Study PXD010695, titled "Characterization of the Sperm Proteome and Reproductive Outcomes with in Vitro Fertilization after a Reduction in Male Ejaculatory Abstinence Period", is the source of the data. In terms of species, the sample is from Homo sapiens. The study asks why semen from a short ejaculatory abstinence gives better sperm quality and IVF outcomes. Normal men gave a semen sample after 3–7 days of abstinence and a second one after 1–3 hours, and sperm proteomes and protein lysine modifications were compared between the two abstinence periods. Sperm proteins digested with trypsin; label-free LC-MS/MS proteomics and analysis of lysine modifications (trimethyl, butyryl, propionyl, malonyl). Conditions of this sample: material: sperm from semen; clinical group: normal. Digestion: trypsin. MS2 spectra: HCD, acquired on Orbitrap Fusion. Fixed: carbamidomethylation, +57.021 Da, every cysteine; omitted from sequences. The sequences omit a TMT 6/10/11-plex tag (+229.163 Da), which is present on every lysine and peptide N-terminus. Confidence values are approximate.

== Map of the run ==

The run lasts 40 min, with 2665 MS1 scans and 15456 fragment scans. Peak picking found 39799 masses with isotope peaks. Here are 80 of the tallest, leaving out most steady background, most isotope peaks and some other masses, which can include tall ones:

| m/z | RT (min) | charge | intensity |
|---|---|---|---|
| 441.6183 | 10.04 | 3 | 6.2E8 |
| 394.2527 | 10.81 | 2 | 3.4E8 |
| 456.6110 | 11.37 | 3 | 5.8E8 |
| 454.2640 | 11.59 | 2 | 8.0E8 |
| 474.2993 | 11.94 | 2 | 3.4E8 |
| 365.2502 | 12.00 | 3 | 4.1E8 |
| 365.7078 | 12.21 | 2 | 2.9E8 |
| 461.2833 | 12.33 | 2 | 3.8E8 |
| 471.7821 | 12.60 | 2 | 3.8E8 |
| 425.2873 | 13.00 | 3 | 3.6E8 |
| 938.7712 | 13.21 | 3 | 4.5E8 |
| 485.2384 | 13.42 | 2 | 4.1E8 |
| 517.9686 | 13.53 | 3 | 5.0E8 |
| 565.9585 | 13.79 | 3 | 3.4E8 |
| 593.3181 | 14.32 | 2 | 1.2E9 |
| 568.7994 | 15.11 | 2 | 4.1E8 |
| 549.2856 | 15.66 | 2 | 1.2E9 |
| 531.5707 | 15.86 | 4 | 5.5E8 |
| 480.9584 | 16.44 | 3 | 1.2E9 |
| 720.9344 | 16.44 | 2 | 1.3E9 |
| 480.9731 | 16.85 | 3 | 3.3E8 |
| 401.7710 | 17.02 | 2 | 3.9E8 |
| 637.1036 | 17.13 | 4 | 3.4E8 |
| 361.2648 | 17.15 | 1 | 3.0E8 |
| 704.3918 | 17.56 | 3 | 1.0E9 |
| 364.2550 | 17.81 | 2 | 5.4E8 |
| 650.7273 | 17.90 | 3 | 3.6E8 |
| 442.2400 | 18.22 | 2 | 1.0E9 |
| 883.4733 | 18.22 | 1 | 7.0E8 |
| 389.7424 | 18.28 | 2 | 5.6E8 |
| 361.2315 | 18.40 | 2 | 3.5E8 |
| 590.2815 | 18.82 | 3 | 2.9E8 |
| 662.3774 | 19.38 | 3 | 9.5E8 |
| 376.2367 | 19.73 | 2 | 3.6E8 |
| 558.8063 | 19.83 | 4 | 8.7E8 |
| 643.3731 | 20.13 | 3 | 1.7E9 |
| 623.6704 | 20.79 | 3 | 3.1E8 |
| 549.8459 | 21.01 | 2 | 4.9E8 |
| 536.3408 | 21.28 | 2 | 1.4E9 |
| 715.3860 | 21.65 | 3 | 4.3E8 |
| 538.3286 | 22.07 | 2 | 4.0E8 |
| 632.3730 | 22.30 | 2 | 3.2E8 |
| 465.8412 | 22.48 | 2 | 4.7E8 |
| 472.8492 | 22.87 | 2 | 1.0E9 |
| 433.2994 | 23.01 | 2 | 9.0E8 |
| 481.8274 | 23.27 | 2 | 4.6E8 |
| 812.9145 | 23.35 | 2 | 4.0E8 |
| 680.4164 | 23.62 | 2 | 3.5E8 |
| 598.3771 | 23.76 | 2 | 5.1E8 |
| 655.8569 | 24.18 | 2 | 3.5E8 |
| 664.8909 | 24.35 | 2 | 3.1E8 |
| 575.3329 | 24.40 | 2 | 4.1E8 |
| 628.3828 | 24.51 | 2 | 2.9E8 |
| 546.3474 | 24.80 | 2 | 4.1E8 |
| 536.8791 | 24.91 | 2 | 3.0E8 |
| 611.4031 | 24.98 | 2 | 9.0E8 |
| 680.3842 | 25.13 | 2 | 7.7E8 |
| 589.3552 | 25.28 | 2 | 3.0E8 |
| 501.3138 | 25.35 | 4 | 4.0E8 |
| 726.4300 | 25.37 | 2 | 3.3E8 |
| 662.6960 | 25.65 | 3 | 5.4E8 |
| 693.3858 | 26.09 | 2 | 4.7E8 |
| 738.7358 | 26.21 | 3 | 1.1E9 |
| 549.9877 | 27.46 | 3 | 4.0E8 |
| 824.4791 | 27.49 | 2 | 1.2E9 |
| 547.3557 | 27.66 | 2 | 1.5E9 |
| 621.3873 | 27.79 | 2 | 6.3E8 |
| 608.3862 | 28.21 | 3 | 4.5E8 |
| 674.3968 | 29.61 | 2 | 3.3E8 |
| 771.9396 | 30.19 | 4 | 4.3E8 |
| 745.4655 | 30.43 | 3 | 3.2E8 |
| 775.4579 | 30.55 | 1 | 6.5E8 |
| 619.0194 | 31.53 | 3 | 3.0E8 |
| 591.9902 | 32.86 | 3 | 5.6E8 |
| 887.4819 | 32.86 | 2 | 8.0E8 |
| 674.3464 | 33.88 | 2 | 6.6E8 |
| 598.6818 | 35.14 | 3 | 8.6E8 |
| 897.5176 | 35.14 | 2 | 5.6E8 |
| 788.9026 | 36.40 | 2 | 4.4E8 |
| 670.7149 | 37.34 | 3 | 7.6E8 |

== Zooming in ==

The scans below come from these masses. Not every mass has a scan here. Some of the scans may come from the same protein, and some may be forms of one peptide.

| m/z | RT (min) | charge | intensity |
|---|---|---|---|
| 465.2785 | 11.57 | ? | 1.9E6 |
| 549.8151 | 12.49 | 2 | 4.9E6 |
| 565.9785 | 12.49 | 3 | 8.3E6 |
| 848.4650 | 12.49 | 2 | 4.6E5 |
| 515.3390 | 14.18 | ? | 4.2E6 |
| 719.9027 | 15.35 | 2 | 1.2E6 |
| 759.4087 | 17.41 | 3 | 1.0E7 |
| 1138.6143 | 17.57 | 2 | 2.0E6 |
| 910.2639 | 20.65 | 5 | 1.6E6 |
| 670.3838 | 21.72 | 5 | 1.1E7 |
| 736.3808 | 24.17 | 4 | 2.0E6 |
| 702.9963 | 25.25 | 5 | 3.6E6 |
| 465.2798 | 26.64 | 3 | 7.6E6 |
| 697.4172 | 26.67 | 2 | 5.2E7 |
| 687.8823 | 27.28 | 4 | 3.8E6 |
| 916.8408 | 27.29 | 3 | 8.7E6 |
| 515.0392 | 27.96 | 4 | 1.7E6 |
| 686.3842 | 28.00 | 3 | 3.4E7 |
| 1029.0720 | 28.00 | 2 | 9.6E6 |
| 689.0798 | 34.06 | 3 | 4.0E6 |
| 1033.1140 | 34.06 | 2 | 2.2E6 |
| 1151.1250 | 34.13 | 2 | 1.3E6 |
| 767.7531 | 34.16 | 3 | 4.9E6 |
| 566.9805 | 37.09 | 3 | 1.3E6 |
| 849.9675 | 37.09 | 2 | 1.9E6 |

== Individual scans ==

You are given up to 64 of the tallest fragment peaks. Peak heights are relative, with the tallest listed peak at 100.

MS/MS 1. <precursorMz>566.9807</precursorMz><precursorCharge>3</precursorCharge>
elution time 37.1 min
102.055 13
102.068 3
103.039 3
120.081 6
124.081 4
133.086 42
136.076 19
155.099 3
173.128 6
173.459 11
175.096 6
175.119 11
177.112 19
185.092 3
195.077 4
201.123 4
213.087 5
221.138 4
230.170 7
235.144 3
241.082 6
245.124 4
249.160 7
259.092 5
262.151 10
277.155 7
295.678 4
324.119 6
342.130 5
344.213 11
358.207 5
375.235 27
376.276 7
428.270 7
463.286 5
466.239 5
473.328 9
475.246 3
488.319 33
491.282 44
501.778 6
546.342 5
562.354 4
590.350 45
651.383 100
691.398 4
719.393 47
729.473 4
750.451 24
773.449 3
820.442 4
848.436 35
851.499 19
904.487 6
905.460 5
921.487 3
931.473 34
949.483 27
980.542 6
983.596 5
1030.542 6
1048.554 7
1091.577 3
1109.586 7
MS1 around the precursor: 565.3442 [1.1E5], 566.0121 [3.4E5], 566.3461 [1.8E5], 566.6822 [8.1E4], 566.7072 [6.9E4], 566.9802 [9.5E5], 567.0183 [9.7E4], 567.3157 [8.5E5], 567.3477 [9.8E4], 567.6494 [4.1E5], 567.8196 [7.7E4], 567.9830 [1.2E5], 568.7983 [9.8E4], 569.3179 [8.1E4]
Fragment ions: 175.119 = y1; 262.151 = y2; 375.235 = y3; 488.319 = y4; 651.383 = y5; 750.451 = y6; 851.499 = y7; 980.542 = y8; 1109.586 = y9; 344.213 = b1; 491.282 = b2; 590.350 = b3; 719.393 = b4; 848.436 = b5; 949.483 = b6; 1048.554 = b7; 245.124 = y2-NH3; 358.207 = y3-NH3; 1091.577 = y9-H2O; 931.473 = b6-H2O; 1030.542 = b7-H2O; 463.286 = a2; 562.354 = a3; 691.398 = a4; 820.442 = a5; 921.487 = a6; 173.128 = int TV-CO; 201.123 = int TV; 241.082 = int EE-H2O; 249.160 = int YL-CO; 259.092 = int EE; 277.155 = int YL; 102.055 = imm(E); 120.081 = imm(F); 136.076 = imm(Y); 230.170 = cleaved tag
Putative peptide: NFVEETVYLLSR [99%]

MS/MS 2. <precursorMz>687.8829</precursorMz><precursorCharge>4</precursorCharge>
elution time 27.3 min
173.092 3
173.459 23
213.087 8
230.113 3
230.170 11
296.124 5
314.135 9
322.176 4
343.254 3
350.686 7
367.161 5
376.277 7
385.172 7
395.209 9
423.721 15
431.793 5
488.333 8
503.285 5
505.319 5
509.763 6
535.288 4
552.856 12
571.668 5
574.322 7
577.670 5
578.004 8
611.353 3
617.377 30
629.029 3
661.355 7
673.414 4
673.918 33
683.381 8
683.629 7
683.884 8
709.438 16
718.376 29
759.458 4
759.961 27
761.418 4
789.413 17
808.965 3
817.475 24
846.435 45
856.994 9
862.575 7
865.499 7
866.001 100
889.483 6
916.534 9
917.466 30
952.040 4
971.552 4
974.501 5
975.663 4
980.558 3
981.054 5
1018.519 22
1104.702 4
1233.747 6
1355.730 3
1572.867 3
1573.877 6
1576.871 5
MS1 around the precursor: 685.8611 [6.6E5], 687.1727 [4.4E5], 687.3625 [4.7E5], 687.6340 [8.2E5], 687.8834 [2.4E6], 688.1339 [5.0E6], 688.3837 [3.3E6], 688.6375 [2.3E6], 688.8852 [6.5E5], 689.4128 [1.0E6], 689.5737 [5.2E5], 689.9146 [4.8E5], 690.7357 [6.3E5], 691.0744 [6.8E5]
Fragment ions: 376.277 = y1; 505.319 = y2; 862.575 = y3; 431.793 = y3 2+; 975.663 = y4; 488.333 = y4 2+; 1104.702 = y5; 552.856 = y5 2+; 1233.747 = y6; 617.377 = y6 2+; 673.918 = y7 2+; 709.438 = y8 2+; 759.961 = y9 2+; 817.475 = y10 2+; 866.001 = y11 2+; 577.670 = y11 3+; 916.534 = y12 2+; 611.353 = y12 3+; 952.040 = y13 2+; 980.558 = y14 2+; 343.254 = b1; 503.285 = b2; 574.322 = b3; 661.355 = b4; 718.376 = b5; 789.413 = b6; 846.435 = b7; 917.466 = b8; 1018.519 = b9; 808.965 = y10-NH3 2+; 856.994 = y11-H2O 2+; 971.552 = y14-H2O 2+; 761.418 = a6; 889.483 = a8; 683.381 = precursor-H2O 4+; 683.629 = precursor-NH3 4+; 173.092 = int AT; 213.087 = int PD; 230.113 = int GAT; 296.124 = int TPD-H2O; 314.135 = int TPD; 385.172 = int ATPD; 230.170 = cleaved tag; 578.004 = y11 3+ 13C; 683.884 = precursor-NH3 4+ 13C; 981.054 = y14 2+ 13C
Putative peptide: LCASGAGATPDTAIEEIKEK [99%]

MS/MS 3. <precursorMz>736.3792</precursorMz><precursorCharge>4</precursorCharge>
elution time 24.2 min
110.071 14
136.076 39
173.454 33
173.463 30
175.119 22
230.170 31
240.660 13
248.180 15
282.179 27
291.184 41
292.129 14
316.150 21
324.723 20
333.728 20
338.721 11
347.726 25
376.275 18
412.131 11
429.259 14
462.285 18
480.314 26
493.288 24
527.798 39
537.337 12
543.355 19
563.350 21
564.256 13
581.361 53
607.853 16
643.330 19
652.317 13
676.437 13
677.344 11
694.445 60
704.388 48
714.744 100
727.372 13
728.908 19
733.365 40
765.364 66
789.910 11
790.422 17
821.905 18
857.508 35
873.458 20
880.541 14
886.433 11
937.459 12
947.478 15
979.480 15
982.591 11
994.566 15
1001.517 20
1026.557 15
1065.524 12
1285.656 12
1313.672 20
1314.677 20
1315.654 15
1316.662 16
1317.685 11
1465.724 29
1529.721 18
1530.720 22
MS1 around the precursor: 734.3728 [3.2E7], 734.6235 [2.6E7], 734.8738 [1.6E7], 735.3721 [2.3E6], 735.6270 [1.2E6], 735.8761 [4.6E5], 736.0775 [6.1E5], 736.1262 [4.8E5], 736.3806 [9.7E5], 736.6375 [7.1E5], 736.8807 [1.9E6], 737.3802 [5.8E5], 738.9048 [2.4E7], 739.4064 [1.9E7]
Fragment ions: 175.119 = y1; 564.256 = y4; 677.344 = y5; 790.422 = y6; 937.459 = y7; 1065.524 = y8; 652.317 = y10 2+; 1529.721 = y12; 765.364 = y12 2+; 821.905 = y13 2+; 886.433 = y14 2+; 979.480 = y16 2+; 480.314 = b2; 240.660 = b2 2+; 581.361 = b3; 291.184 = b3 2+; 694.445 = b4; 347.726 = b4 2+; 857.508 = b5; 429.259 = b5 2+; 493.288 = b6 2+; 873.458 = y7-CH4SO; 1001.517 = y8-CH4SO; 1465.724 = y12-CH4SO; 733.365 = y12-CH4SO 2+; 789.910 = y13-CH4SO 2+; 947.478 = y16-CH4SO 2+; 563.350 = b3-H2O; 282.179 = b3-H2O 2+; 676.437 = b4-H2O; 338.721 = b4-H2O 2+; 527.798 = b7-H2O 2+; 292.129 = int YQ; 316.150 = int SVE; 110.071 = imm(H); 136.076 = imm(Y); 230.170 = cleaved tag; 1530.720 = y12 13C
Putative peptide: LHTIYQSVELPETHQM(ox)LLQTCR [99%]

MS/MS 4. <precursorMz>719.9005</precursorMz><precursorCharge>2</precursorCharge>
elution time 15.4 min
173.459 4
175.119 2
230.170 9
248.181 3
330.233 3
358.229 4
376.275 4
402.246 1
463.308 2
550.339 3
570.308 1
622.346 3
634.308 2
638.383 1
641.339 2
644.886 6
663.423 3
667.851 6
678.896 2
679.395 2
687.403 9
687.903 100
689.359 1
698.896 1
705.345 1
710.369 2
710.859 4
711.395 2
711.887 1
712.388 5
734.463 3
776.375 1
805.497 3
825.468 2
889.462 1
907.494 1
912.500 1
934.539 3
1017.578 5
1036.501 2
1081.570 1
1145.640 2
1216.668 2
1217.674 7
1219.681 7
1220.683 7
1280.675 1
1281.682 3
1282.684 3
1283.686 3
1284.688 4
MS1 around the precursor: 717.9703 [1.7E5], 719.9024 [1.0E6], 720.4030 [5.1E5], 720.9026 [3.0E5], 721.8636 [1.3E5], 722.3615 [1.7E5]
Fragment ions: 376.275 = y1; 463.308 = y2; 550.339 = y3; 663.423 = y4; 734.463 = y5; 805.497 = y6; 934.539 = y7; 1081.570 = y8; 358.229 = b1; 634.308 = b3; 705.345 = b4; 776.375 = b5; 889.462 = b6; 1017.578 = y8-CH4SO; 570.308 = b3-CH4SO; 825.468 = b6-CH4SO; 912.500 = b7-CH4SO; 330.233 = a1; 687.903 = precursor-CH4SO 2+; 711.395 = precursor-NH3 2+; 230.170 = cleaved tag
Putative peptide: QM(ox)EAALSSK [90%]

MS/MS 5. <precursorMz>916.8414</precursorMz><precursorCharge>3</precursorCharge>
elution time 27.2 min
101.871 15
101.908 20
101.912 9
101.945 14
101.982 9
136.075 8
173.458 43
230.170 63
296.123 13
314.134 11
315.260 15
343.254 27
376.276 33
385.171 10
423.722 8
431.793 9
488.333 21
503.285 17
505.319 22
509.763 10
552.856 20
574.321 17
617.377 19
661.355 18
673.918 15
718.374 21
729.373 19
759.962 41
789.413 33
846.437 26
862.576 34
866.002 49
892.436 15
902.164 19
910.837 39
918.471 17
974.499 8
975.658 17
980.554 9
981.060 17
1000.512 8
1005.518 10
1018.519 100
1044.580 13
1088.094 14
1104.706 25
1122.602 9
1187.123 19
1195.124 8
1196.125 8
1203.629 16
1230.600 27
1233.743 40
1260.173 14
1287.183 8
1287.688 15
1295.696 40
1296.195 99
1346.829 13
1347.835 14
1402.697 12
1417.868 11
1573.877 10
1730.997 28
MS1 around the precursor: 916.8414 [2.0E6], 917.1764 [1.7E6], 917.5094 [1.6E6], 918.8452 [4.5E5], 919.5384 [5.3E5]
Same neutral mass as scan 2, at another charge and at about the same time. Recurring here: that scan's y5, y5 2+, y6, y6 2+, y7 2+, y9 2+, y11 2+ and y14 2+.
Fragment ions: 376.276 = y1; 505.319 = y2; 862.576 = y3; 431.793 = y3 2+; 975.658 = y4; 488.333 = y4 2+; 1104.706 = y5; 552.856 = y5 2+; 1233.743 = y6; 617.377 = y6 2+; 1346.829 = y7; 673.918 = y7 2+; 1417.868 = y8; 759.962 = y9 2+; 1730.997 = y11; 866.002 = y11 2+; 980.554 = y14 2+; 1044.580 = y16 2+; 1088.094 = y17 2+; 1203.629 = y19 2+; 343.254 = b1; 503.285 = b2; 574.321 = b3; 661.355 = b4; 718.374 = b5; 789.413 = b6; 846.437 = b7; 1018.519 = b9; 1230.600 = b11; 1122.602 = b18 2+; 1187.123 = b19 2+; 1195.124 = y19-NH3 2+; 1000.512 = b9-H2O; 315.260 = a1; 910.837 = precursor-H2O 3+; 296.123 = int TPD-H2O; 314.134 = int TPD; 385.171 = int ATPD; 230.170 = cleaved tag; 981.060 = y14 2+ 13C; 1347.835 = y7 13C
Putative peptide: LCASGAGATPDTAIEEIKEK [99%]

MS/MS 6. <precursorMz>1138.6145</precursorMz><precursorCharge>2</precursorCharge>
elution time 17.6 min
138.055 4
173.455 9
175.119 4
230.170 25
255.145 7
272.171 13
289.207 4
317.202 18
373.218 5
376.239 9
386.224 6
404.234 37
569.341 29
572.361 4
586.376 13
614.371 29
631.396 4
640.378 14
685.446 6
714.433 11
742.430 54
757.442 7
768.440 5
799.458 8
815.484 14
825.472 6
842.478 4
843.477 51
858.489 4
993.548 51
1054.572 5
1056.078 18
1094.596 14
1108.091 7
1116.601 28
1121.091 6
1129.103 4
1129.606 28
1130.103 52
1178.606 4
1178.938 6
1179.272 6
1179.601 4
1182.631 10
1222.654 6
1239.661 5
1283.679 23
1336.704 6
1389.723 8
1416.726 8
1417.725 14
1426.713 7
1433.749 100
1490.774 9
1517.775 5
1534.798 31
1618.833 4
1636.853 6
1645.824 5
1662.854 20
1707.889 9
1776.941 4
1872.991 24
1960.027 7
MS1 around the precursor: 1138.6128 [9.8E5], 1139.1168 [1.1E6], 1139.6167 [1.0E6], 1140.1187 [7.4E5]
Fragment ions: 175.119 = y1; 272.171 = y2; 373.218 = y3; 569.341 = y5; 640.378 = y6; 768.440 = y7; 993.548 = y9; 1094.596 = y10; 1222.654 = y11; 1336.704 = y12; 1433.749 = y13; 1534.798 = y14; 1662.854 = y15; 1872.991 = y17; 1960.027 = y18; 317.202 = b1; 404.234 = b2; 614.371 = b4; 742.430 = b5; 843.477 = b6; 1054.572 = b8; 1182.631 = b9; 1283.679 = b10; 1636.853 = b13; 1707.889 = b14; 255.145 = y2-NH3; 1416.726 = y13-NH3; 1517.775 = y14-NH3; 1645.824 = y15-NH3; 386.224 = b2-H2O; 825.472 = b6-H2O; 1490.774 = b12-H2O; 1618.833 = b13-H2O; 289.207 = a1; 376.239 = a2; 586.376 = a4; 714.433 = a5; 815.484 = a6; 1129.606 = precursor-H2O 2+; 1130.103 = precursor-NH3 2+; 230.170 = cleaved tag; 1417.725 = y13-NH3 13C
Putative peptide: SSPIQTPNQTPQQAPVTPR [99%]

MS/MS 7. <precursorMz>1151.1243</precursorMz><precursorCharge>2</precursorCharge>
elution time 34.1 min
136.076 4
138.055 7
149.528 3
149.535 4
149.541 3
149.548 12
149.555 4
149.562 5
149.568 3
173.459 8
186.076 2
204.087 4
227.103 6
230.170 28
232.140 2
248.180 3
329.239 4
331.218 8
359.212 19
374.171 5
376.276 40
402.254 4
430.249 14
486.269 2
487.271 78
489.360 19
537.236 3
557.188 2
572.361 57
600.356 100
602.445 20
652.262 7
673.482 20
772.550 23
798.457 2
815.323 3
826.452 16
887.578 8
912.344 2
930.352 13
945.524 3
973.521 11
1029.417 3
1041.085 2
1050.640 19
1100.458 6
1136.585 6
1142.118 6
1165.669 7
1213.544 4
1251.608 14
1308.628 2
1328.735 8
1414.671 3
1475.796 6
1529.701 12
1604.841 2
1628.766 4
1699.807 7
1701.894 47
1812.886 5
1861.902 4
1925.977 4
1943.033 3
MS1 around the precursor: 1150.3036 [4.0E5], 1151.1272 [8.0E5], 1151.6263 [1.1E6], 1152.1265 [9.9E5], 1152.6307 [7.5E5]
Fragment ions: 376.276 = y1; 489.360 = y2; 602.445 = y3; 673.482 = y4; 772.550 = y5; 887.578 = y6; 1050.640 = y7; 1165.669 = y8; 1328.735 = y9; 1475.796 = y10; 1604.841 = y11; 1701.894 = y12; 1943.033 = y15; 359.212 = b1; 430.249 = b2; 487.271 = b3; 600.356 = b4; 826.452 = b6; 973.521 = b7; 1136.585 = b8; 1251.608 = b9; 1414.671 = b10; 1529.701 = b11; 1628.766 = b12; 1699.807 = b13; 1812.886 = b14; 1925.977 = b15; 331.218 = a1; 402.254 = a2; 572.361 = a4; 798.457 = a6; 945.524 = a7; 1142.118 = precursor-H2O 2+; 227.103 = int PE; 374.171 = int PEF; 537.236 = int PEFY; 557.188 = int YDYD; 652.262 = int PEFYD; 815.323 = int PEFYDY; 136.076 = imm(Y); 230.170 = cleaved tag
Putative peptide: EAGIPEFYDYDVALIK [99%]

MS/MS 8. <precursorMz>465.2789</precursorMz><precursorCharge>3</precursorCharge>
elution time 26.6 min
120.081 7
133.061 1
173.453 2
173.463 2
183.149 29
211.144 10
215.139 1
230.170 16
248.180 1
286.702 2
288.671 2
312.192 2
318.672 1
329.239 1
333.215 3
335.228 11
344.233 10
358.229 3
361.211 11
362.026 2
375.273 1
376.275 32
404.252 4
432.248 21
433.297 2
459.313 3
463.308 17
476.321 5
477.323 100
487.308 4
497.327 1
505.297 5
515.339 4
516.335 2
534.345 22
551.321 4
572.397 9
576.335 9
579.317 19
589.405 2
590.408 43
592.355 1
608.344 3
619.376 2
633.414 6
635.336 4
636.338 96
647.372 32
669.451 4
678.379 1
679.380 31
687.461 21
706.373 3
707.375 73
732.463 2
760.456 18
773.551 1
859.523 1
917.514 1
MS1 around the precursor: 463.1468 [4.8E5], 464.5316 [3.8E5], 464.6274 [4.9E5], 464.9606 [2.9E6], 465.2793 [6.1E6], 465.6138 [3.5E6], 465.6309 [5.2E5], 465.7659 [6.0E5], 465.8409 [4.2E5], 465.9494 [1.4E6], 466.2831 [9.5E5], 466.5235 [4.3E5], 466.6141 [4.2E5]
Fragment ions: 376.275 = y1; 477.323 = y2; 590.408 = y3; 687.461 = y4; 344.233 = y4 2+; 361.211 = b1; 432.248 = b2; 579.317 = b3; 636.338 = b4; 707.375 = b5; 917.514 = b7; 459.313 = y2-H2O; 572.397 = y3-H2O; 286.702 = y3-H2O 2+; 669.451 = y4-H2O; 335.228 = y4-H2O 2+; 333.215 = a1; 404.252 = a2; 551.321 = a3; 608.344 = a4; 679.380 = a5; 183.149 = int PL-CO; 211.144 = int PL; 215.139 = int LT; 312.192 = int PLT; 120.081 = imm(F); 230.170 = cleaved tag
Putative peptide: MAFGAPLTK [99%]
Another precursor seems to contribute: QFAALVASK [z=3] - 463.308 = y2; 505.297 = b2; 534.345 = y3; 576.335 = b3; 633.414 = y4; 647.372 = b4; 760.456 = b5; 859.523 = b6

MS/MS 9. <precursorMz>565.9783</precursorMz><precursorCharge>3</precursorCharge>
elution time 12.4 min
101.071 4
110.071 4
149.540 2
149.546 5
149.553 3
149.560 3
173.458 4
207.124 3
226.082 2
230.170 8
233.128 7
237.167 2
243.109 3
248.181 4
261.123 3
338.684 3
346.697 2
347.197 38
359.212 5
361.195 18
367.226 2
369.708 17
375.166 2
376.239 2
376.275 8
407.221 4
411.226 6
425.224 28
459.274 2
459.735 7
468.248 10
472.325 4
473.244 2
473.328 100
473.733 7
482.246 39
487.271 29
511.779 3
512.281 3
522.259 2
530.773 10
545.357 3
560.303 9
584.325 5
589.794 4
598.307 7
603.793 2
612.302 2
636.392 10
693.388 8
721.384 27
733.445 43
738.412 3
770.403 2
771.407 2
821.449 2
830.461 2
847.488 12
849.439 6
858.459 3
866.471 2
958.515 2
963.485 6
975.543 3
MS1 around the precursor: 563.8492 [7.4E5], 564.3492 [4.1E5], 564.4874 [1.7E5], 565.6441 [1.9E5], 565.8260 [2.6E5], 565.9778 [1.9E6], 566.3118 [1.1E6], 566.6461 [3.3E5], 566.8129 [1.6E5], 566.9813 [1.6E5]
Fragment ions: 376.275 = y1; 473.328 = y2; 237.167 = y2 2+; 636.392 = y3; 733.445 = y4; 367.226 = y4 2+; 847.488 = y5; 975.543 = y6; 359.212 = b1; 487.271 = b2; 584.325 = b3; 721.384 = b4; 361.195 = b4 2+; 849.439 = b5; 425.224 = b5 2+; 963.485 = b6; 482.246 = b6 2+; 530.773 = b7 2+; 612.302 = b8 2+; 830.461 = y5-NH3; 958.515 = y6-NH3; 473.244 = b6-H2O 2+; 473.733 = b6-NH3 2+; 522.259 = b7-NH3 2+; 603.793 = b8-NH3 2+; 459.274 = a2; 693.388 = a4; 821.449 = a5; 560.303 = precursor-NH3 3+; 233.128 = int PY-CO; 243.109 = int QN; 261.123 = int PY; 375.166 = int NPY; 101.071 = imm(Q); 110.071 = imm(H); 230.170 = cleaved tag
Putative peptide: EQPHQNPYPK [99%]

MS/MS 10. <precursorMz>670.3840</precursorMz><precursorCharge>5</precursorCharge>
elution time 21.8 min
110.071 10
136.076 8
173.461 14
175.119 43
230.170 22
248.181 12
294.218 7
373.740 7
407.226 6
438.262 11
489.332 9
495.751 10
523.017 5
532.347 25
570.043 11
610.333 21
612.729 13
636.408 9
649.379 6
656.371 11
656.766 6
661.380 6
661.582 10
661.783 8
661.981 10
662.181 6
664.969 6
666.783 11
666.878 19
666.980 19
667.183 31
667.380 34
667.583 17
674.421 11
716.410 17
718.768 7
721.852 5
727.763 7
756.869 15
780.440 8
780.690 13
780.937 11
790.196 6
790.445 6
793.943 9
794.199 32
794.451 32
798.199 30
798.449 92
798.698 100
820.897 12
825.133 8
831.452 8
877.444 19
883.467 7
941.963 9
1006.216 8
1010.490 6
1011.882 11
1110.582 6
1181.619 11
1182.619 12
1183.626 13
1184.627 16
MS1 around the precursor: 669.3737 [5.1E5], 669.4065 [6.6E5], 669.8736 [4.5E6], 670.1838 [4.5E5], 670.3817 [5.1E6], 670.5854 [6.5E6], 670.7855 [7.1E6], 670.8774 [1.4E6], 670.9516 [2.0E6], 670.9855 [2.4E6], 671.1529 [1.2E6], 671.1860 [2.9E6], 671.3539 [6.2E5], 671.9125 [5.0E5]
Fragment ions: none made
Putative peptide: not identified

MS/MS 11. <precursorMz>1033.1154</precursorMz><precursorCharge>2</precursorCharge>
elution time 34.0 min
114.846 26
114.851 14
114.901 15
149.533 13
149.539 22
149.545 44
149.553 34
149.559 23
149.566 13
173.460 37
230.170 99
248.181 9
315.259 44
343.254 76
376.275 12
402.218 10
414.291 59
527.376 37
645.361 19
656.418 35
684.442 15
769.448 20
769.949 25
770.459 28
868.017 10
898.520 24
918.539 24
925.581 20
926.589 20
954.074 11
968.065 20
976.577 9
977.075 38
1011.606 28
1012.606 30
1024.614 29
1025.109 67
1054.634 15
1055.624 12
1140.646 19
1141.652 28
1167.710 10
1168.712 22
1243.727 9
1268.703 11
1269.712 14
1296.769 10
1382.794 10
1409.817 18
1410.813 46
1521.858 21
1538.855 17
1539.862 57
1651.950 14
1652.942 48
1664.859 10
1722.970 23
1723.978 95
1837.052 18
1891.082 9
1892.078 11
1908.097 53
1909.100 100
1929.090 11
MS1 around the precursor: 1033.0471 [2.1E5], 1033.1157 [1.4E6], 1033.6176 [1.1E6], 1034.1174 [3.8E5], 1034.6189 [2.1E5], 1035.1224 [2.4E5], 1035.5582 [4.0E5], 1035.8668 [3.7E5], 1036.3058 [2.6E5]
Fragment ions: 684.442 = y6; 925.581 = y8; 1054.634 = y9; 1167.710 = y10; 1409.817 = y12; 1538.855 = y13; 1651.950 = y14; 1722.970 = y15; 343.254 = b1; 414.291 = b2; 527.376 = b3; 656.418 = b4; 770.459 = b5; 898.520 = b6; 1011.606 = b7; 1140.646 = b8; 1268.703 = b9; 769.448 = b11 2+; 315.259 = a1; 230.170 = cleaved tag; 769.949 = b11 2+ 13C; 926.589 = y8 13C; 1012.606 = b7 13C; 1269.712 = b9 13C
Putative peptide: IALENQLEQLRPVTVL [99%]

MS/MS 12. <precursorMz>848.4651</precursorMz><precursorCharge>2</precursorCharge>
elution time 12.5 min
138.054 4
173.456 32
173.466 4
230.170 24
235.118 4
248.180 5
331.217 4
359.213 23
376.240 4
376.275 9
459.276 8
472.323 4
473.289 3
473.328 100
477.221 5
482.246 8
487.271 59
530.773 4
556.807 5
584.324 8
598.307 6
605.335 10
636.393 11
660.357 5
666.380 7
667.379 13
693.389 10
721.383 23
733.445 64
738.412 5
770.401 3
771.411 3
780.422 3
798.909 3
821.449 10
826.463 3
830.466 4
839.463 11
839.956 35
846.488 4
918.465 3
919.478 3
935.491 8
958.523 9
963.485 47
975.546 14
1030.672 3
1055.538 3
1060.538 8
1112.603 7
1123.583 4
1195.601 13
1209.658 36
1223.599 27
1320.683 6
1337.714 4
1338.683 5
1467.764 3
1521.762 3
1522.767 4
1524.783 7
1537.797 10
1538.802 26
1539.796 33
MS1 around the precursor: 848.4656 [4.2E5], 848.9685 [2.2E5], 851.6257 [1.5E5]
Same neutral mass as scan 9, at another charge and at about the same time. Recurring here: scan 9's b6, b6 2+, b7 2+, y1, y2, y3, y4 and y6.
Fragment ions: 376.275 = y1; 473.328 = y2; 636.393 = y3; 733.445 = y4; 975.546 = y6; 1112.603 = y7; 556.807 = y7 2+; 1209.658 = y8; 605.335 = y8 2+; 1337.714 = y9; 359.213 = b1; 487.271 = b2; 584.324 = b3; 721.383 = b4; 963.485 = b6; 482.246 = b6 2+; 1060.538 = b7; 530.773 = b7 2+; 1223.599 = b8; 830.466 = y5-NH3; 958.523 = y6-NH3; 1320.683 = y9-NH3; 331.217 = a1; 459.276 = a2; 693.389 = a4; 935.491 = a6; 1195.601 = a8; 839.463 = precursor-H2O 2+; 839.956 = precursor-NH3 2+; 235.118 = int PH; 477.221 = int PHQN; 230.170 = cleaved tag
Putative peptide: EQPHQNPYPK [99%]

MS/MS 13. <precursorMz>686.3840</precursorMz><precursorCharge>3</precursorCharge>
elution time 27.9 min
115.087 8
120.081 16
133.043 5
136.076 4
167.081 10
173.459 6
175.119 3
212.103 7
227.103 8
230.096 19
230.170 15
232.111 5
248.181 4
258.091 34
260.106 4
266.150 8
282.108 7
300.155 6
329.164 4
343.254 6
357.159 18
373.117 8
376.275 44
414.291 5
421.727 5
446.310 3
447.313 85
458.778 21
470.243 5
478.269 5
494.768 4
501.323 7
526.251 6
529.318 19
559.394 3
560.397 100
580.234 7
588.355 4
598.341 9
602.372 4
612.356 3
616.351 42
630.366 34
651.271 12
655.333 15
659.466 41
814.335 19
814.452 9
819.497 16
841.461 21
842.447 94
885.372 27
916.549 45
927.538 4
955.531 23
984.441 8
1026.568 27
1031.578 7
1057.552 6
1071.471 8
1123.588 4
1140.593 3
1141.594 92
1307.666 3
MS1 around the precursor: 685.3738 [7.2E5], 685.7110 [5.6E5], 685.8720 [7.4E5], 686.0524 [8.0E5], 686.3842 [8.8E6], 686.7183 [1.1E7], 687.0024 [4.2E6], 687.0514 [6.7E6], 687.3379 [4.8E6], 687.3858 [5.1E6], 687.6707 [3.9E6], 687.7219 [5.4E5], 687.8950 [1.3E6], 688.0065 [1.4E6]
Fragment ions: 376.275 = y1; 447.313 = y2; 560.397 = y3; 659.466 = y4; 819.497 = y5; 916.549 = y6; 458.778 = y6 2+; 1031.578 = y7; 343.254 = b1; 529.318 = b3; 616.351 = b4; 842.447 = b6; 955.531 = b7; 1026.568 = b8; 1141.594 = b9; 598.341 = b4-H2O; 1123.588 = b9-H2O; 501.323 = a3; 588.355 = a4; 814.452 = a6; 927.538 = a7; 227.103 = int PE; 230.096 = int PC-CO; 232.111 = int CV-CO; 258.091 = int PC; 260.106 = int CV; 300.155 = int LAD; 357.159 = int PCV; 373.117 = int DPC; 470.243 = int PCVL; 526.251 = int PELAD; 133.043 = imm(C(cam)); 230.170 = cleaved tag
Putative peptide: LGESPELADPCVLAK [99%]

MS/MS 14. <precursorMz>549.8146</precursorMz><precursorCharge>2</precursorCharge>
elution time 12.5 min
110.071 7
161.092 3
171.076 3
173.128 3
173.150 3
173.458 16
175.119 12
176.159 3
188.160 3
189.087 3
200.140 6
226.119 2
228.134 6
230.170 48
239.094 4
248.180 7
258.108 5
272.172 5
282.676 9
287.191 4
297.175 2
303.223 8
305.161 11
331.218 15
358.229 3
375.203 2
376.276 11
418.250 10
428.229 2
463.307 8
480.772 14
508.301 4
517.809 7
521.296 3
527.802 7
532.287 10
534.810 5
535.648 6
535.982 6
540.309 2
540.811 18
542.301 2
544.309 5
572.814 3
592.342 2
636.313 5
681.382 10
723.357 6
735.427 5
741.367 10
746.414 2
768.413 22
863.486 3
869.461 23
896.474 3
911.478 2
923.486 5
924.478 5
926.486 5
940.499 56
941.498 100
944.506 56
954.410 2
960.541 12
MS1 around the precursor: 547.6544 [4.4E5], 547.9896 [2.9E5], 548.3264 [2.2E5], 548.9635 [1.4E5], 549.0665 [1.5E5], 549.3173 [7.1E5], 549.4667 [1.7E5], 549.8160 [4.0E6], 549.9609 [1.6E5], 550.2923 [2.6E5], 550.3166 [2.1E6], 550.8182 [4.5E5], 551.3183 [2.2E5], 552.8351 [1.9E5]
Fragment ions: none made
Putative peptide: unidentified

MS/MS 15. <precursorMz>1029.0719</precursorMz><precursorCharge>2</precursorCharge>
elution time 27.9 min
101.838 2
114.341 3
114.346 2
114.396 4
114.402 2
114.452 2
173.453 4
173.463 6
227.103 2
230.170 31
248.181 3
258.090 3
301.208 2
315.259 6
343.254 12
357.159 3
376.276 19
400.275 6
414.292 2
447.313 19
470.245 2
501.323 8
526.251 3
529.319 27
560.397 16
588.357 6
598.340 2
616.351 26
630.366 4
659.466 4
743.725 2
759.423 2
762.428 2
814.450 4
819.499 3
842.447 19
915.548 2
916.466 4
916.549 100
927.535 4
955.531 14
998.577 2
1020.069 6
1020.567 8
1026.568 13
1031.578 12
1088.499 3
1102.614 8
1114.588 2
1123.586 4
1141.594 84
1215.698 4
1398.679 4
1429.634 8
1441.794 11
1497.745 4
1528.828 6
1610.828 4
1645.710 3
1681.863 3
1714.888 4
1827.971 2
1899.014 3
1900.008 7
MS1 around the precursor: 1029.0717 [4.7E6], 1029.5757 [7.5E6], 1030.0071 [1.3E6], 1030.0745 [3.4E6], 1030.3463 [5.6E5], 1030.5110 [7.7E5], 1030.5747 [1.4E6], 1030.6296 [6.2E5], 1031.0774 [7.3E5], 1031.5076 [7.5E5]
Same neutral mass as scan 13, at another charge and at about the same time. The peaks in common include that scan's b9, y1, y2, y3, y4, y5, y6 and y7.
Fragment ions: 376.276 = y1; 447.313 = y2; 560.397 = y3; 659.466 = y4; 819.499 = y5; 916.549 = y6; 1031.578 = y7; 1102.614 = y8; 1215.698 = y9; 1441.794 = y11; 1528.828 = y12; 1714.888 = y14; 343.254 = b1; 400.275 = b2; 529.319 = b3; 616.351 = b4; 842.447 = b6; 955.531 = b7; 1026.568 = b8; 1141.594 = b9; 1398.679 = b11; 1497.745 = b12; 1610.828 = b13; 1681.863 = b14; 598.340 = b4-H2O; 1123.586 = b9-H2O; 315.259 = a1; 501.323 = a3; 588.357 = a4; 814.450 = a6; 927.535 = a7; 998.577 = a8; 1020.069 = precursor-H2O 2+; 1020.567 = precursor-NH3 2+; 227.103 = int PE; 258.090 = int PC; 357.159 = int PCV; 470.245 = int PCVL; 526.251 = int PELAD; 230.170 = cleaved tag
Putative peptide: LGESPELADPCVLAK [99%]

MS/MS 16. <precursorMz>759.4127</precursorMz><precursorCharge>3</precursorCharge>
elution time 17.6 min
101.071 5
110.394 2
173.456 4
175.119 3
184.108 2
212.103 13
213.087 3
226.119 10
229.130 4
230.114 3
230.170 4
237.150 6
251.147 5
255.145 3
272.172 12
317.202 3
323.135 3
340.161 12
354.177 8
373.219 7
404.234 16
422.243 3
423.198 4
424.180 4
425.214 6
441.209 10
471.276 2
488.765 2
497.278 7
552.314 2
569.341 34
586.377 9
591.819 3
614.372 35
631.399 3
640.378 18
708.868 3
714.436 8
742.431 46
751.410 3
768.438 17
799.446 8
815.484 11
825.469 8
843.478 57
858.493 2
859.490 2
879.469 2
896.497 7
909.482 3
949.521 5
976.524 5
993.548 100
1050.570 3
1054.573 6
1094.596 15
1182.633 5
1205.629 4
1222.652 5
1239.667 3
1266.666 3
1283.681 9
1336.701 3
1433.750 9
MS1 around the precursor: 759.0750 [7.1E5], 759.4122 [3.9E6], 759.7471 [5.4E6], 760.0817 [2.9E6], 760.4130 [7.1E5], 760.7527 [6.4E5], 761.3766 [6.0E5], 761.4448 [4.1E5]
Same neutral mass as scan 6, in a different charge state and at about the same time. The peaks in common include that scan's y5, y6, y7, y9, y10, y11, y12 and y13.
Fragment ions: 175.119 = y1; 272.172 = y2; 373.219 = y3; 569.341 = y5; 640.378 = y6; 768.438 = y7; 896.497 = y8; 993.548 = y9; 497.278 = y9 2+; 1094.596 = y10; 1222.652 = y11; 1336.701 = y12; 1433.750 = y13; 317.202 = b1; 404.234 = b2; 614.372 = b4; 742.431 = b5; 843.478 = b6; 1054.573 = b8; 1182.633 = b9; 1283.681 = b10; 255.145 = y2-NH3; 552.314 = y5-NH3; 751.410 = y7-NH3; 879.469 = y8-NH3; 976.524 = y9-NH3; 488.765 = y9-NH3 2+; 1205.629 = y11-NH3; 708.868 = y13-NH3 2+; 825.469 = b6-H2O; 586.377 = a4; 714.436 = a5; 815.484 = a6; 184.108 = int PN-CO; 212.103 = int PN; 226.119 = int PQ; 230.114 = int QT; 340.161 = int PNQ; 354.177 = int PQQ; 425.214 = int PQQA; 441.209 = int QTPN; 101.071 = imm(Q); 230.170 = cleaved tag
Putative peptide: SSPIQTPNQTPQQAPVTPR [99%]

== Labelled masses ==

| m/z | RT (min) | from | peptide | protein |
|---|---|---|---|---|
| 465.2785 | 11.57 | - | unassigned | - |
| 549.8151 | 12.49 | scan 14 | unassigned | - |
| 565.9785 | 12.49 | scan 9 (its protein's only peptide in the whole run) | EQPHQNPYPK | SUN5 (rests on one peptide) |
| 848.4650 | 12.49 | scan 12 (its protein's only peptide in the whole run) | EQPHQNPYPK | SUN5 (rests on one peptide) |
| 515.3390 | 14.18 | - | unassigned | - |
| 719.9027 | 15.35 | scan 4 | QM(ox)EAALSSK | MSRA |
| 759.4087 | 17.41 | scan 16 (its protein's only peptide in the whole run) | SSPIQTPNQTPQQAPVTPR | DYNLT2 (rests on one peptide) |
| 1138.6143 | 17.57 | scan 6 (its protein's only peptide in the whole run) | SSPIQTPNQTPQQAPVTPR | DYNLT2 (rests on one peptide) |
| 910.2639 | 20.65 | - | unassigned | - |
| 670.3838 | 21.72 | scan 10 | unassigned | - |
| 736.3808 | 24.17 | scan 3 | LHTIYQSVELPETHQM(ox)LLQTCR | ACADS |
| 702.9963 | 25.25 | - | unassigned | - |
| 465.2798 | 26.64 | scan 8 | MAFGAPLTK | ACADS |
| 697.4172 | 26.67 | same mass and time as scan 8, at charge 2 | MAFGAPLTK | ACADS |
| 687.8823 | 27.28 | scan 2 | LCASGAGATPDTAIEEIKEK | NUBP1 |
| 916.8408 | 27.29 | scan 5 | LCASGAGATPDTAIEEIKEK | NUBP1 |
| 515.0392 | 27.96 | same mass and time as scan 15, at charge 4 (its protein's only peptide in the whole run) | LGESPELADPCVLAK | SPACDR (rests on one peptide) |
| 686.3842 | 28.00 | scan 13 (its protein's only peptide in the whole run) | LGESPELADPCVLAK | SPACDR (rests on one peptide) |
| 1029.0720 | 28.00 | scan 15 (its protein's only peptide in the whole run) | LGESPELADPCVLAK | SPACDR (rests on one peptide) |
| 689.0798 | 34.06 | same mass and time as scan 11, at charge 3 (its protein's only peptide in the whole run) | IALENQLEQLRPVTVL | REPS2 (rests on one peptide) |
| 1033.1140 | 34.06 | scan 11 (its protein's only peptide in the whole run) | IALENQLEQLRPVTVL | REPS2 (rests on one peptide) |
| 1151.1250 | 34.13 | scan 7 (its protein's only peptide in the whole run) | EAGIPEFYDYDVALIK | CFB (rests on one peptide) |
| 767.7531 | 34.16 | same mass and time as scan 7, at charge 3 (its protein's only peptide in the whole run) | EAGIPEFYDYDVALIK | CFB (rests on one peptide) |
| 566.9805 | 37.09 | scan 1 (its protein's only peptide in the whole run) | NFVEETVYLLSR | VPS41 (rests on one peptide) |
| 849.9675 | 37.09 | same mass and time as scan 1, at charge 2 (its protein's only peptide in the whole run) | NFVEETVYLLSR | VPS41 (rests on one peptide) |

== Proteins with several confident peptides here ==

- Scans 3 and 8: 2 peptides of Short-chain specific acyl-CoA dehydrogenase, mitochondrial (ACADS, P16219). These scans cover residues 25-46 and 298-306 of its 412 residues.